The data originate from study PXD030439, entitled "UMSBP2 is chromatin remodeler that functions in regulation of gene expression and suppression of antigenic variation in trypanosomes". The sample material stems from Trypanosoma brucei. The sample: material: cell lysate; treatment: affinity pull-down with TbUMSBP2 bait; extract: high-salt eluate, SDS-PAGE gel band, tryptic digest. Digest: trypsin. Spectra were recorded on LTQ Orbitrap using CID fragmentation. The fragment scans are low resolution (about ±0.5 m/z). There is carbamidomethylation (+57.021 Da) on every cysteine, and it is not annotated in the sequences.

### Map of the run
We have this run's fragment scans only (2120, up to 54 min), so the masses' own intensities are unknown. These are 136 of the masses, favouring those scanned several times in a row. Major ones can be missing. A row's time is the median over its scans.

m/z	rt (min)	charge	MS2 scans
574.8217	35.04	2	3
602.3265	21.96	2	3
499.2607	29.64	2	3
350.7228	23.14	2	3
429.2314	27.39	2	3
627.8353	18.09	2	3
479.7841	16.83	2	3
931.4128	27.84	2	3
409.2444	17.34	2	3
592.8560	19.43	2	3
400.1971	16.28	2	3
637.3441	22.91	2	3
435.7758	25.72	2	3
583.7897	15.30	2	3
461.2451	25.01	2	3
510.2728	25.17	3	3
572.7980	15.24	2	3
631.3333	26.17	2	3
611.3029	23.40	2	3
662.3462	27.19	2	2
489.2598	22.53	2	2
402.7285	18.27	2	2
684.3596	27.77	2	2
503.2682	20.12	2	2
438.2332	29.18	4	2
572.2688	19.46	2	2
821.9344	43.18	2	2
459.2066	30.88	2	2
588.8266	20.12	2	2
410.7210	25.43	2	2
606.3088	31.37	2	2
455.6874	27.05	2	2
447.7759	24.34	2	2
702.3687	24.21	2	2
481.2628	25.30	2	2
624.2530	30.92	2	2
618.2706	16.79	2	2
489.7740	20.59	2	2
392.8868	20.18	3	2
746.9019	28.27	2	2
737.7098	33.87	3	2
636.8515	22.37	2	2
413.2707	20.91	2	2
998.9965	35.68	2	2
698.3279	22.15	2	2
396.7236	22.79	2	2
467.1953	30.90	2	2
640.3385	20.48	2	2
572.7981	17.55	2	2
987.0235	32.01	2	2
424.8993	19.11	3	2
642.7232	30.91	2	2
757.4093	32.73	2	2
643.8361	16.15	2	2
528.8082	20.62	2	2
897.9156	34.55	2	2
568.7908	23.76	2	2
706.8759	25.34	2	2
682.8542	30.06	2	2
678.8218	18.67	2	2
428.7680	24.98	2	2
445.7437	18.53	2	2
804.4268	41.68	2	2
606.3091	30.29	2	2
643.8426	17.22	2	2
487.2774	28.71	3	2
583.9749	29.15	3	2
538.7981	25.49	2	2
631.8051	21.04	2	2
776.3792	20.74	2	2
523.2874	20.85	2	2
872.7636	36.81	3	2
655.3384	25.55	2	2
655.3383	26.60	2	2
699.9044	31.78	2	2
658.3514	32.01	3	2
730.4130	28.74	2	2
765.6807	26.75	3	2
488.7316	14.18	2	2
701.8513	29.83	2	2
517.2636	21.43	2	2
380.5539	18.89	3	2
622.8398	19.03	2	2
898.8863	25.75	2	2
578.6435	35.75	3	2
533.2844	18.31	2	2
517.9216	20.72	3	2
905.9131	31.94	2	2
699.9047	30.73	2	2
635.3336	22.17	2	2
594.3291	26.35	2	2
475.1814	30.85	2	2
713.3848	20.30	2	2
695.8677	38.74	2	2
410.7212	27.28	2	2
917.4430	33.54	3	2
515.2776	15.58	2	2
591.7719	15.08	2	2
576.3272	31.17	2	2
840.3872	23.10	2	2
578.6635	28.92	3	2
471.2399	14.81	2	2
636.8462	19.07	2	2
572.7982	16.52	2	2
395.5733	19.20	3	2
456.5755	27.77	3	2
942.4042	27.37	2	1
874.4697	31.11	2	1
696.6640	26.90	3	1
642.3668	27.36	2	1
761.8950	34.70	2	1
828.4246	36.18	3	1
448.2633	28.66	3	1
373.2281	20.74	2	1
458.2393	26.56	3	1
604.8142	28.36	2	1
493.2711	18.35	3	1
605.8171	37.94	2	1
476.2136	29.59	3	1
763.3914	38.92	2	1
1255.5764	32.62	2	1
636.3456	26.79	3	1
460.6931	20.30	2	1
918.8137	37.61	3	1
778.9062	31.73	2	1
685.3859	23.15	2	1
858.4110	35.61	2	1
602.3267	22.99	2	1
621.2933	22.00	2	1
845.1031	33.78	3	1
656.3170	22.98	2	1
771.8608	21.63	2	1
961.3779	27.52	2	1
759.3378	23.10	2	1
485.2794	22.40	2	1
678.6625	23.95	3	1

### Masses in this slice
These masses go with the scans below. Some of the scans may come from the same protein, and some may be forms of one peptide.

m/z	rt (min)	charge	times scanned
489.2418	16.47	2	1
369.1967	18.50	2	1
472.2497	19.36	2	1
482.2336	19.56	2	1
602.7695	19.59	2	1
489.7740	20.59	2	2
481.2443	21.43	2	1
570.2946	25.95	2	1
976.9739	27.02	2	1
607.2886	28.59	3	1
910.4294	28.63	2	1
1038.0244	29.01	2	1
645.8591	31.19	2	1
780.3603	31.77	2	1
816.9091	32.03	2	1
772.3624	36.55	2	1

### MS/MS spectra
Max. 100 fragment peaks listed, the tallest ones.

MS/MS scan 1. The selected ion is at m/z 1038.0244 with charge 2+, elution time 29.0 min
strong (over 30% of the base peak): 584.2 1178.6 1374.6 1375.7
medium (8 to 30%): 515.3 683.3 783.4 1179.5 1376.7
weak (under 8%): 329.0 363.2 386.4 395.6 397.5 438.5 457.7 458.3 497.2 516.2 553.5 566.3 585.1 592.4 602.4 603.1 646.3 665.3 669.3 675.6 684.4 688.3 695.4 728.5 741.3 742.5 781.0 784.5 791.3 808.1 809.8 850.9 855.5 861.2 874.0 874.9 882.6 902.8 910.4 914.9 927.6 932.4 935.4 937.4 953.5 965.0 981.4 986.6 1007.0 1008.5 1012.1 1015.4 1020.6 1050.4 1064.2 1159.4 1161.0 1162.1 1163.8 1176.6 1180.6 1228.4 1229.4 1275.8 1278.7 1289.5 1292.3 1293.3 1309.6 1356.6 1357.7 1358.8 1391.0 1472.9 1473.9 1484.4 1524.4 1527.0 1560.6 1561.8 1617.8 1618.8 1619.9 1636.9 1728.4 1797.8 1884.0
Ion assignments:
y_3 +YKK 438.5
y_4 +D 553.5
y_6 +TE 783.4
y_8 +AV 953.5
y_10 +PQ 1178.6
y_12 +PV 1374.6
y_13 +V 1473.9
y_15 +GS 1617.8
b_4 329.0
b_6 +EG 515.3
y_5-NH3 665.3
y_12-H2O 1356.6
b_6-H2O 497.2
b_7-H2O 584.2
b_8-H2O 683.3
b_14-NH3 1275.8
b_6 M+1 516.2
b_7-H2O M+1 585.1
y_6 M+1 784.5
y_10 M+1 1179.5
y_12 M+1 1375.7
y_15 M+1 1618.8
Sequence: (ac)-SGAAEGSVPVPQAVTEDYKK
Estimated probability: 0.99
Protein: STI1 domain-containing protein (Tb06.4F7.320, Q585Z8)

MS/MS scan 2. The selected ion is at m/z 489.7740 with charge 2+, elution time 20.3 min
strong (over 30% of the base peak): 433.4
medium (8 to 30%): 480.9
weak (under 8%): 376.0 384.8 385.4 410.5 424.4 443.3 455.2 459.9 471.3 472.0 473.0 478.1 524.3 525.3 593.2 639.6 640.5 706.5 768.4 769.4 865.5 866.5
Ion assignments:
y_4 524.3
y_6 +ED 768.4
y_6²⁺ 384.8
y_7 +P 865.5
y_7²⁺ 433.4
b_4 455.2
parent-H2O²⁺ 480.9
y_4 M+1 525.3
y_6 M+1 769.4
y_7 M+1 866.5
Sequence: IPEDHVLR
Estimated probability: 0.99
Protein: Nucleolar RNA-binding protein (Tb08.12O16.330, Q57YF5)

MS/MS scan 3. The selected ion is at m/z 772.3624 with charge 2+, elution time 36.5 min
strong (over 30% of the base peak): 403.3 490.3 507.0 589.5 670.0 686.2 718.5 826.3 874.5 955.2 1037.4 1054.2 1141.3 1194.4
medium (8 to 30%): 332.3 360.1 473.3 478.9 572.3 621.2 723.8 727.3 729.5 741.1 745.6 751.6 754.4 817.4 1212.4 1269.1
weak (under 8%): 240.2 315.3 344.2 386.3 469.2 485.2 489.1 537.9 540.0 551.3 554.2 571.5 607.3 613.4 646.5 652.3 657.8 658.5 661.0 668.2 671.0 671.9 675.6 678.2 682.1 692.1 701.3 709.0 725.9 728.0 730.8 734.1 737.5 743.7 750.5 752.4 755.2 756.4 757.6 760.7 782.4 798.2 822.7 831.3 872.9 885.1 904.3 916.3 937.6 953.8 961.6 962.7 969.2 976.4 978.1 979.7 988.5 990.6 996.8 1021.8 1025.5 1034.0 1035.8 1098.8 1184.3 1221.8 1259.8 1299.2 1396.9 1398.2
Ion assignments:
y_3 +GQK 332.3
y_4 +A 403.3
y_5 +S 490.3
y_6 +V 589.5
y_7 +E 718.5
y_8 +V 817.4
y_9 +G 874.5
y_10 +Y 1037.4
y_12²⁺ +GF 621.2
y_13²⁺ +E 686.2
b_3 +(ac)-MEG 360.1
b_4 +F 507.0
b_5 +Y 670.0
b_6 +G 727.3
b_7 +V 826.3
b_8 +E 955.2
b_9 +V 1054.2
b_10 +S 1141.3
b_11 +A 1212.4
y_5-NH3 473.3
y_6-NH3 572.3
y_7-NH3 701.3
b_4-H2O 489.1
b_5-H2O 652.3
b_11-H2O 1194.4
b_5 M+1 671.0
Sequence: (ac)-MEGFYGVEVSAGQK
Estimated probability: 0.99
Protein: Nucleolar RNA-binding protein (Tb08.12O16.330, Q57YF5)

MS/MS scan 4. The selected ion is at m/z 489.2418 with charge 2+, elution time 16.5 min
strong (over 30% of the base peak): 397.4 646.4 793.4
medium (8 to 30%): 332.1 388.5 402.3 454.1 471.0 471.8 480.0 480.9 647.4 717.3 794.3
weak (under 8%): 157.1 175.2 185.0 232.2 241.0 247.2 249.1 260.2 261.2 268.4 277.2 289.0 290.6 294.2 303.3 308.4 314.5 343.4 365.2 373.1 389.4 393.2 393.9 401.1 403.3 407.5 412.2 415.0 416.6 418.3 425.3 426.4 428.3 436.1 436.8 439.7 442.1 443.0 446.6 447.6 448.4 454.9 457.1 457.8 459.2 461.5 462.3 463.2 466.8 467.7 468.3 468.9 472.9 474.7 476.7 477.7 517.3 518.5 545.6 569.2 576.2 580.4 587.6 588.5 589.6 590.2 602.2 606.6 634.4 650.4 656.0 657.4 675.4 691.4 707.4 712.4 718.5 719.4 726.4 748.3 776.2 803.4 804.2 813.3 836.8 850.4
Ion assignments:
y_1 +R 175.2
y_2 +Q 303.3
y_3 +V 402.3
y_4 +D 517.3
y_5 +E 646.4
y_6 +M(ox) 793.4
y_6²⁺ 397.4
y_7²⁺ +I 454.1
b_3 +AIM(ox) 332.1
b_5 +ED 576.2
b_6 +V 675.4
b_7 +Q 803.4
y_6-H2O²⁺ 388.5
b_6-H2O 657.4
parent-H2O²⁺ 480.0
y_3 M+1 403.3
y_5 M+1 647.4
y_6 M+1 794.3
b_7 M+1 804.2
Sequence: AIM(ox)EDVQR
Estimated probability: 0.99
Protein: STI1 domain-containing protein (Tb06.4F7.320, Q585Z8)

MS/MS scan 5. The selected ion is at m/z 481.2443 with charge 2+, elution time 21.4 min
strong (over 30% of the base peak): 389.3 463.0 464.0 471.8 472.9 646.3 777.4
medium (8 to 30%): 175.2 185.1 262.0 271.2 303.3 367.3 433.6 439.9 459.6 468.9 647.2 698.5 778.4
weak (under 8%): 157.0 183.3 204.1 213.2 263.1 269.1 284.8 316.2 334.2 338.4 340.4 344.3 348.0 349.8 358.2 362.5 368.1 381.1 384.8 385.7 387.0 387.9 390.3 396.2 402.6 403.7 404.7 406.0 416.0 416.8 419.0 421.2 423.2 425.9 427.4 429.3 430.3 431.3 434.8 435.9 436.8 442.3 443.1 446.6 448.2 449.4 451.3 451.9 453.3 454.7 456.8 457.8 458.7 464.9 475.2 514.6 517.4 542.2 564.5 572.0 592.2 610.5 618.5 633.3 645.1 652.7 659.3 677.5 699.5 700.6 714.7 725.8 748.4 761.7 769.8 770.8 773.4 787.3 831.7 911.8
Compared with scan 4, the neutral mass is about 16.00 Da lighter. Shared peaks include that scan's y_1, y_2, y_4 and y_5. Shifted by that mass, divided by the ion's charge: that scan's b_3 to 316.2, b_6 to 659.3, b_7 to 787.3, y_6 to 777.4, y_6²⁺ to 389.3.
Ion assignments:
y_1 +R 175.2
y_2 +Q 303.3
y_4 +DV 517.4
y_5 +E 646.3
y_6 +M 777.4
y_6²⁺ 389.3
b_2 +AI 185.1
b_3 +M 316.2
b_6 +EDV 659.3
b_7 +Q 787.3
b_5-H2O 542.2
parent-H2O²⁺ 471.8
y_5 M+1 647.2
y_6 M+1 778.4
Sequence: AIMEDVQR
Estimated probability: 0.98
Protein: STI1 domain-containing protein (Tb06.4F7.320, Q585Z8)

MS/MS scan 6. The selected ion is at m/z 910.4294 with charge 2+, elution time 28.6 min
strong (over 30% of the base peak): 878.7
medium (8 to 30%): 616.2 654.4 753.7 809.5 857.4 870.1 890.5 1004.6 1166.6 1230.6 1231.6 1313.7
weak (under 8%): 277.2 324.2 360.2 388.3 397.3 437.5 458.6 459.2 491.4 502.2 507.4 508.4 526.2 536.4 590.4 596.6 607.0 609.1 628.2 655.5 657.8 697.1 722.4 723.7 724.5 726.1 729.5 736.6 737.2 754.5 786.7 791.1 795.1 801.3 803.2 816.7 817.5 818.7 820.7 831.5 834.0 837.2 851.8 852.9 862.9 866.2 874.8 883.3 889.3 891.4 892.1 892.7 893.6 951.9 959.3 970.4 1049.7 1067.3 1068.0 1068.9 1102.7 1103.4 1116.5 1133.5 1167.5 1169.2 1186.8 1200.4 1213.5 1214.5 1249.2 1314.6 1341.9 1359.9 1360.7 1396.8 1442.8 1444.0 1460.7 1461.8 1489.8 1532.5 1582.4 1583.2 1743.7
Ion assignments:
y_4 507.4
y_5 +F 654.4
y_7 +HV 890.5
y_8 +N 1004.6
y_9 +E 1133.5
y_10 +P 1230.6
y_10²⁺ 616.2
b_10 1166.6
b_11 +F 1313.7
b_12 +F 1460.7
y_6-NH3 736.6
y_10-H2O²⁺ 607.0
y_13-H2O²⁺ 809.5
b_12-H2O 1442.8
y_12²⁺ or y_6 753.7
y_5 M+1 655.5
y_7 M+1 891.4
b_10 M+1 1167.5
y_10 M+1 1231.6
b_11 M+1 1314.6
b_12 M+1 1461.8
Sequence: AIEM(ox)EPENHVFFANR
Estimated probability: 0.99
Protein: STI1 domain-containing protein (Tb06.4F7.320, Q585Z8)

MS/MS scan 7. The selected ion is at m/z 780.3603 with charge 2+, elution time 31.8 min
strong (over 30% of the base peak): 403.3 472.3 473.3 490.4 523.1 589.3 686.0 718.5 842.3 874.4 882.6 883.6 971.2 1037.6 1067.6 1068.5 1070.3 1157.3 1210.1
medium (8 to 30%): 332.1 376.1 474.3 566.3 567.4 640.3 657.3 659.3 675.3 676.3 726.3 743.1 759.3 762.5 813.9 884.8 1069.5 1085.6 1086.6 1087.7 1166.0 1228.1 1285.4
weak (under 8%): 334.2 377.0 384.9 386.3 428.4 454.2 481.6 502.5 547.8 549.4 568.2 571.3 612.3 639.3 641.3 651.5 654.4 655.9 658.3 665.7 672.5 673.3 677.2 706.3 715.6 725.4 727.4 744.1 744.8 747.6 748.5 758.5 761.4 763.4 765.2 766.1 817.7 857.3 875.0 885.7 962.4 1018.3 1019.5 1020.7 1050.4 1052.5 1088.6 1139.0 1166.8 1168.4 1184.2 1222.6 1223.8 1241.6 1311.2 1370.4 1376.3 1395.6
Against scan 3, the neutral mass is about 16.00 Da heavier. The peaks in common include scan 3's y_3, y_4, y_5, y_6, y_7, y_9 and y_10. Moved by the same mass: that scan's b_3 to 376.1, b_4 to 523.1, b_6 to 743.1, b_7 to 842.3, b_8 to 971.2.
Ion assignments:
y_3 +GQK 332.1
y_4 +A 403.3
y_5 +S 490.4
y_6 +V 589.3
y_7 +E 718.5
y_9 +GV 874.4
y_10 +Y 1037.6
y_12 +GF 1241.6
y_13 +E 1370.4
b_3 +(ac)-M(ox)EG 376.1
b_4 +F 523.1
b_6 +YG 743.1
b_7 +V 842.3
b_8 +E 971.2
b_9 +V 1070.3
b_10 +S 1157.3
b_12 +AG 1285.4
y_6-H2O 571.3
y_9-NH3 857.3
b_9-H2O 1052.5
b_13-H2O 1395.6
b_5 or y_13²⁺ 686.0
b_3 M+1 377.0
b_6 M+1 744.1
Sequence: (ac)-M(ox)EGFYGVEVSAGQK
Estimated probability: 0.99
Protein: Nucleolar RNA-binding protein (Tb08.12O16.330, Q57YF5)

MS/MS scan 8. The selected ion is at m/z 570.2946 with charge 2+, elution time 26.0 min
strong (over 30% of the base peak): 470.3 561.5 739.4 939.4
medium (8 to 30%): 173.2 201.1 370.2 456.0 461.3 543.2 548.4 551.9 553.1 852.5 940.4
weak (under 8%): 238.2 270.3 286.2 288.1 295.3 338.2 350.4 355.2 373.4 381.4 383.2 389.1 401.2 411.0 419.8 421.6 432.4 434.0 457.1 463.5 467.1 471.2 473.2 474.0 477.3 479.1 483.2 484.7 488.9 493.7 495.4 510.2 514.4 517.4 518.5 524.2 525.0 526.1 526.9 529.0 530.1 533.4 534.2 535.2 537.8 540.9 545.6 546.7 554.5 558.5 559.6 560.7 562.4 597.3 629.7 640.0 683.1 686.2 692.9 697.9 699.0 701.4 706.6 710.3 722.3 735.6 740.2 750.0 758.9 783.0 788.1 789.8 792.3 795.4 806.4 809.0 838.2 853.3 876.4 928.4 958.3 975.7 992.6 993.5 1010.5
Ion assignments:
y_6 739.4
y_6²⁺ 370.2
y_7 +I 852.5
y_8 +S 939.4
y_8²⁺ 470.3
b_2 +SI 201.1
b_3 +S 288.1
b_4 +I 401.2
y_8-H2O²⁺ 461.3
b_4-H2O 383.2
b_5-H2O 543.2
a_2 173.2
parent-H2O²⁺ 561.5
y_6 M+1 740.2
y_7 M+1 853.3
y_8 M+1 940.4
Sequence: SISICPTYAK
Estimated probability: 0.99
Protein: STI1 domain-containing protein (Tb06.4F7.320, Q585Z8)

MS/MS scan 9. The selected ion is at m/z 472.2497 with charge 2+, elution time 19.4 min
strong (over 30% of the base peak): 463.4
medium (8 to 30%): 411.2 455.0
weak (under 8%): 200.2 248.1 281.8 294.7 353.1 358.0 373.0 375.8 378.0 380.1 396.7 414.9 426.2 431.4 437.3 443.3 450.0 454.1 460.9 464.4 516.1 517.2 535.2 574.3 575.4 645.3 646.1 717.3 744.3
Ion assignments:
y_3 +YTK 411.2
y_4 +Y 574.3
y_5 +A 645.3
b_4-NH3 353.1
b_5-NH3 516.1
parent-H2O²⁺ 463.4
b_5-NH3 M+1 517.2
y_4 M+1 575.4
Sequence: QAVAYYTK
Estimated probability: 0.99
Protein: STI1 domain-containing protein (Tb06.4F7.320, Q585Z8)

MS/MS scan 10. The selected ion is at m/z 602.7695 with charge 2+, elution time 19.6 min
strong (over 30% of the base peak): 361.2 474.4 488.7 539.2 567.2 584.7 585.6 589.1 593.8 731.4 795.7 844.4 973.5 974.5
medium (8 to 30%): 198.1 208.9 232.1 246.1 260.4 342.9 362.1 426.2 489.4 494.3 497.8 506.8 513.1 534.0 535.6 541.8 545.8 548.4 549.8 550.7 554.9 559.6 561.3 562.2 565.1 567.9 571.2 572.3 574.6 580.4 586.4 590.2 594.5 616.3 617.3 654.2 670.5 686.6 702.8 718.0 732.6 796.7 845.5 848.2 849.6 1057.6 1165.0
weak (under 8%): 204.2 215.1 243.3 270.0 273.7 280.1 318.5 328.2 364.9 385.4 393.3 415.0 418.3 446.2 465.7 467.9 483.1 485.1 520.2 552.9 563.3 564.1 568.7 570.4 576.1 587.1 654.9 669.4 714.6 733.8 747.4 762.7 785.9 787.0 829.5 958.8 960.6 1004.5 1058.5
Ion assignments:
y_3 +NER 418.3
y_5 +PT 616.3
y_6 +D 731.4
y_7 +L 844.4
y_8 +E 973.5
y_9²⁺ +C 567.2
b_2 +AC 232.1
b_3 +E 361.2
b_4 +L 474.4
b_5 +D 589.1
b_5-H2O 571.2
a_2 204.2
a_4 446.2
parent-H2O²⁺ 593.8
b_3 M+1 362.1
b_5 M+1 590.2
y_6 M+1 732.6
y_7 M+1 845.5
y_8 M+1 974.5
Sequence: ACELDPTNER
Estimated probability: 0.99
Protein: STI1 domain-containing protein (Tb06.4F7.320, Q585Z8)

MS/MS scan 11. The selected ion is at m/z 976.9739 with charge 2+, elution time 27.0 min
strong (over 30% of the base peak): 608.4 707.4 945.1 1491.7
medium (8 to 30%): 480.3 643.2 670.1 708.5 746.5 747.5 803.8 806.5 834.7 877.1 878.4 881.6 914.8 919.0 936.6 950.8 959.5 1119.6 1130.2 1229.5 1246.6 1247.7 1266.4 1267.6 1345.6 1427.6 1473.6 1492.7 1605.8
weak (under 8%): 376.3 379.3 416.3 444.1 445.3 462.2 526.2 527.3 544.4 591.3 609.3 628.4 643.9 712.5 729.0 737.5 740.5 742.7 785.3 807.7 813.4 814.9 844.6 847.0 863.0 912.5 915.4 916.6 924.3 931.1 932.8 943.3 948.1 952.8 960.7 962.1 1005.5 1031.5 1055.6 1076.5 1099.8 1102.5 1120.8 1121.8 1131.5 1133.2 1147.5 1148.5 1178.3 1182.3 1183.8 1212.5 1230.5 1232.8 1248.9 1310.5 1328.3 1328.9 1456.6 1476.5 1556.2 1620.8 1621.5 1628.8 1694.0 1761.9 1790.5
Ion assignments:
y_4 480.3
y_5 +Q 608.4
y_6 +V 707.4
y_7 +V 806.5
y_9 +QA 1005.5
y_10 +N 1119.6
y_11 +F 1266.4
y_13 +PQ 1491.7
y_13²⁺ 746.5
y_14 +N 1605.8
y_14²⁺ 803.8
b_9 1076.5
b_10 +A 1147.5
b_11 +V 1246.6
b_12 +V 1345.6
b_13 +Q 1473.6
b_14 +M(ox) 1620.8
y_5-NH3 591.3
y_10-NH3 1102.5
b_4-H2O 444.1
b_6-NH3 670.1
b_11-NH3 1229.5
b_13-NH3 1456.6
b_16-NH3 1761.9
y_5 M+1 609.3
y_6 M+1 708.5
y_7 M+1 807.7
y_10 M+1 1120.8
b_10 M+1 1148.5
b_11-NH3 M+1 1230.5
b_11 M+1 1247.7
y_13 M+1 1492.7
Sequence: LM(ox)SNPQFNQAVVQM(ox)ASR
Estimated probability: 0.99
Protein: STI1 domain-containing protein (Tb06.4F7.320, Q585Z8)

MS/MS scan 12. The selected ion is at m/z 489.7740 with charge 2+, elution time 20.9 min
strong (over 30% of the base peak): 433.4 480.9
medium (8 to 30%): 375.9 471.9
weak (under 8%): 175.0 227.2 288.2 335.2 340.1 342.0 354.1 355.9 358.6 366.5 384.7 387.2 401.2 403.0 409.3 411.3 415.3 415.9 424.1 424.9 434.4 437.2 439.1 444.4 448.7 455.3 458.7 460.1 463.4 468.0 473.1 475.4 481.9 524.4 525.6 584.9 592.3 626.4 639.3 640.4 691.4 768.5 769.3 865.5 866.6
Same precursor as scan 2. Shared peaks include scan 2's b_4, y_4, y_6, y_7 and y_7²⁺.
Ion assignments:
y_4 524.4
y_5 +D 639.3
y_6 +E 768.5
y_7 +P 865.5
y_7²⁺ 433.4
b_4 455.3
b_6 +HV 691.4
y_6-H2O²⁺ 375.9
parent-H2O²⁺ 480.9
y_4 M+1 525.6
y_5 M+1 640.4
y_6 M+1 769.3
y_7 M+1 866.6
Sequence: IPEDHVLR
Estimated probability: 0.99
Protein: Nucleolar RNA-binding protein (Tb08.12O16.330, Q57YF5)

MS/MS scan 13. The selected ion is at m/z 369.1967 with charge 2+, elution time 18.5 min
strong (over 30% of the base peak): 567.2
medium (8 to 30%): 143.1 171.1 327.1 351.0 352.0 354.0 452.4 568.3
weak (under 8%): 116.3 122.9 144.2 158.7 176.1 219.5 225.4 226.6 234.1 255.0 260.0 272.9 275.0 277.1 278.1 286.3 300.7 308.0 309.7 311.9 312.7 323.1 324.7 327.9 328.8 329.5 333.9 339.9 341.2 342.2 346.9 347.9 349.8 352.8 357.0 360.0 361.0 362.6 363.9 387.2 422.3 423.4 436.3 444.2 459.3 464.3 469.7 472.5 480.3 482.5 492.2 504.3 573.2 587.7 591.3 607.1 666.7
Ion assignments:
y_4 452.4
y_5 +D 567.2
b_2 +AV 171.1
b_3 +D 286.3
a_2 143.1
y_5 M+1 568.3
Sequence: AVDAFSK
Estimated probability: 0.99
Protein: STI1 domain-containing protein (Tb06.4F7.320, Q585Z8)

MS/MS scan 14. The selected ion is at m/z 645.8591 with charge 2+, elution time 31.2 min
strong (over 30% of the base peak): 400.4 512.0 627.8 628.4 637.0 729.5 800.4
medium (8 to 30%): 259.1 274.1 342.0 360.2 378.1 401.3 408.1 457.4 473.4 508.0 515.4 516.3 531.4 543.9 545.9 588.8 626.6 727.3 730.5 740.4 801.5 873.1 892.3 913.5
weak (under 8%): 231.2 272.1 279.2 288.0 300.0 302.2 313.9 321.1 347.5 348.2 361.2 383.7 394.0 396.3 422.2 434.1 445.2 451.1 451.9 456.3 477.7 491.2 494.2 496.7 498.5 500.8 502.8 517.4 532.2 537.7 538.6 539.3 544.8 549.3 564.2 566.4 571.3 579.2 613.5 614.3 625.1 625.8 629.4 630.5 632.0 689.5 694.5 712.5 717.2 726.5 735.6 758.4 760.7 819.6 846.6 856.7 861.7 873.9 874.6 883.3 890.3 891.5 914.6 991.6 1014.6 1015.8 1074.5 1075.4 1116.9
Ion assignments:
y_3 +PKR 400.4
y_4 +D 515.4
y_5 +L 628.4
y_6 +T 729.5
y_7 +A 800.4
y_8 +I 913.5
y_8²⁺ 457.4
y_9 +T 1014.6
y_9²⁺ 508.0
b_3 +EFT 378.1
b_8 891.5
b_2-H2O 259.1
b_3-H2O 360.2
b_4-H2O 473.4
b_7-H2O 758.4
parent-H2O²⁺ 637.0
y_3 M+1 401.3
y_4 M+1 516.3
y_5 M+1 629.4
y_6 M+1 730.5
y_7 M+1 801.5
y_8 M+1 914.6
y_9 M+1 1015.8
Sequence: EFTIATLDPKR
Estimated probability: 0.99
Protein: Nucleolar RNA-binding protein (Tb08.12O16.330, Q57YF5)

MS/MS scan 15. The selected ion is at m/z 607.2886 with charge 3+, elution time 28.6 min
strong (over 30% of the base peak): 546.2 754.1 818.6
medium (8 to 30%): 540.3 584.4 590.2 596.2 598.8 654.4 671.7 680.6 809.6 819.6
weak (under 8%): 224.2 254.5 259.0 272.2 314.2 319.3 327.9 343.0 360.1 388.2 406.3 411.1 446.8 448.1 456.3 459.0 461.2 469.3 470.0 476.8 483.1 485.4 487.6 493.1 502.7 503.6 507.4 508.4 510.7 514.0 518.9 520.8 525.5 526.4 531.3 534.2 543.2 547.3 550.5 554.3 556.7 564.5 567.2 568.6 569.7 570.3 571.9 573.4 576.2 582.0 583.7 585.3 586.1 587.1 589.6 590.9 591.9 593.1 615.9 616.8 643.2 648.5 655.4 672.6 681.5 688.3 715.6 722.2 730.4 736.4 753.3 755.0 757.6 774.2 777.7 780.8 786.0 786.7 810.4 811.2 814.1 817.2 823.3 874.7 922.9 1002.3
Ion assignments:
y_3 +ANR 360.1
y_4 +F 507.4
y_5 +F 654.4
y_11²⁺ 680.6
y_12²⁺ +M(ox) 754.1
y_13²⁺ +E 818.6
y_13³⁺ 546.2
b_3 +AIE 314.2
b_5 +M(ox)E 590.2
b_9²⁺ 534.2
y_13-H2O²⁺ 809.6
y_11-H2O²⁺ or y_11-NH3²⁺ 671.7
y_4 M+1 508.4
y_5 M+1 655.4
Sequence: AIEM(ox)EPENHVFFANR
Estimated probability: 0.99
Protein: STI1 domain-containing protein (Tb06.4F7.320, Q585Z8)

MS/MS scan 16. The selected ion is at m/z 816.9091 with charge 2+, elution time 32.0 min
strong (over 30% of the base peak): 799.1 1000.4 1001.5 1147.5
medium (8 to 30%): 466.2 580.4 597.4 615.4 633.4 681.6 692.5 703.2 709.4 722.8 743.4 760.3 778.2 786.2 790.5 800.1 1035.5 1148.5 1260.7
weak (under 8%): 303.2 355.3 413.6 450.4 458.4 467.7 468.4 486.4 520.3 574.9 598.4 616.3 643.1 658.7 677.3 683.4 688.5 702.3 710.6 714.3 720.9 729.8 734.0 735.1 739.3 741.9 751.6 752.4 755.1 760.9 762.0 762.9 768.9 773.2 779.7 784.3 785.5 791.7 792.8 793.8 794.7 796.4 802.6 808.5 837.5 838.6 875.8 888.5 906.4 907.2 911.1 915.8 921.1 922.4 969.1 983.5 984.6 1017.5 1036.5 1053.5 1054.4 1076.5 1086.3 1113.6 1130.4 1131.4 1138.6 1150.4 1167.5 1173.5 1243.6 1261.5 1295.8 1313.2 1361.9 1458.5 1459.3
Ion assignments:
y_2 +QR 303.2
y_3 +Y 466.2
y_4 +N 580.4
y_5 +E 709.4
y_6 +Q 837.5
y_7 +Y 1000.4
y_8 +F 1147.5
y_9 +L 1260.7
y_10²⁺ +T 681.6
y_12²⁺ +GT 760.3
b_5 486.4
b_6 +F 633.4
b_9 +YQE 1053.5
y_7-NH3 983.5
y_9-NH3 1243.6
b_4-H2O 355.3
b_5-H2O 468.4
b_6-H2O 615.4
b_9-H2O 1035.5
a_5 458.4
b_6-H2O M+1 616.3
y_5 M+1 710.6
y_7-NH3 M+1 984.6
y_7 M+1 1001.5
y_8 M+1 1148.5
y_9 M+1 1261.5
Sequence: LGTTLFYQENYQR
Estimated probability: 0.99
Protein: STI1 domain-containing protein (Tb06.4F7.320, Q585Z8)

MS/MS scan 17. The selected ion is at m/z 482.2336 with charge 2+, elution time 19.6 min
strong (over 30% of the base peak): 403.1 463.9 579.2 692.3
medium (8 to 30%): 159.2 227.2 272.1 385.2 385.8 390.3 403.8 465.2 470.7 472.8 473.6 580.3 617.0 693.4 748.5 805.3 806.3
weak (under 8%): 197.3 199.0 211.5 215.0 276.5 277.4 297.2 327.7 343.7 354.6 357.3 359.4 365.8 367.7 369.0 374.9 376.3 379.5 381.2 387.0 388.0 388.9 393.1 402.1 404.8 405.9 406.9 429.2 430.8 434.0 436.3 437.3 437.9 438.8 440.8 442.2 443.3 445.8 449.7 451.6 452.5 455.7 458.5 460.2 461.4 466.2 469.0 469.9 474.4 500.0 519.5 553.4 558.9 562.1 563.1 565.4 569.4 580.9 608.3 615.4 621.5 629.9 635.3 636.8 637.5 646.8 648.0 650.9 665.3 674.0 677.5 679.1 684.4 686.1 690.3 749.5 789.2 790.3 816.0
Ion assignments:
y_4 579.2
y_5 +I 692.3
y_6 +I 805.3
y_6²⁺ 403.1
b_2 +SA 159.2
b_3 +I 272.1
b_4 +I 385.2
b_7 +DCE 789.2
y_4 M+1 580.3
y_5 M+1 693.4
y_6 M+1 806.3
Sequence: SAIIDCER
Estimated probability: 0.99
Protein: STI1 domain-containing protein (Tb06.4F7.320, Q585Z8)

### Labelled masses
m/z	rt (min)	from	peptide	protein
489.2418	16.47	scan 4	AIM(ox)EDVQR	Tb06.4F7.320
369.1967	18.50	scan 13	AVDAFSK	Tb06.4F7.320
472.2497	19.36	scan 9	QAVAYYTK	Tb06.4F7.320
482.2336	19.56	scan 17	SAIIDCER	Tb06.4F7.320
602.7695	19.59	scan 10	ACELDPTNER	Tb06.4F7.320
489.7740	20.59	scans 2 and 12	IPEDHVLR	Tb08.12O16.330
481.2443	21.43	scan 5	AIMEDVQR	Tb06.4F7.320
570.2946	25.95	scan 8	SISICPTYAK	Tb06.4F7.320
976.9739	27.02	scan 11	LM(ox)SNPQFNQAVVQM(ox)ASR	Tb06.4F7.320
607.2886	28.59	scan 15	AIEM(ox)EPENHVFFANR	Tb06.4F7.320
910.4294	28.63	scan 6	AIEM(ox)EPENHVFFANR	Tb06.4F7.320
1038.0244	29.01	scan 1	(ac)-SGAAEGSVPVPQAVTEDYKK	Tb06.4F7.320
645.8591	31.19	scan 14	EFTIATLDPKR	Tb08.12O16.330
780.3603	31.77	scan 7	(ac)-M(ox)EGFYGVEVSAGQK	Tb08.12O16.330
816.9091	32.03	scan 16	LGTTLFYQENYQR	Tb06.4F7.320
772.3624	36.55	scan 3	(ac)-MEGFYGVEVSAGQK	Tb08.12O16.330

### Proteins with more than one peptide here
- Scans 1, 4, 5, 6, 8, 9, 10, 11, 13, 15, 16 and 17: 10 peptides of STI1 domain-containing protein (Tb06.4F7.320, Q585Z8). These scans cover residues 2-21, 156-178, 190-207, 212-241, 295-311 and 369-376 of its 416 residues.
- Scans 2, 3, 7, 12 and 14: 3 peptides of Nucleolar RNA-binding protein (Tb08.12O16.330, Q57YF5). These scans cover residues 1-14, 19-26 and 50-60 of its 328 residues.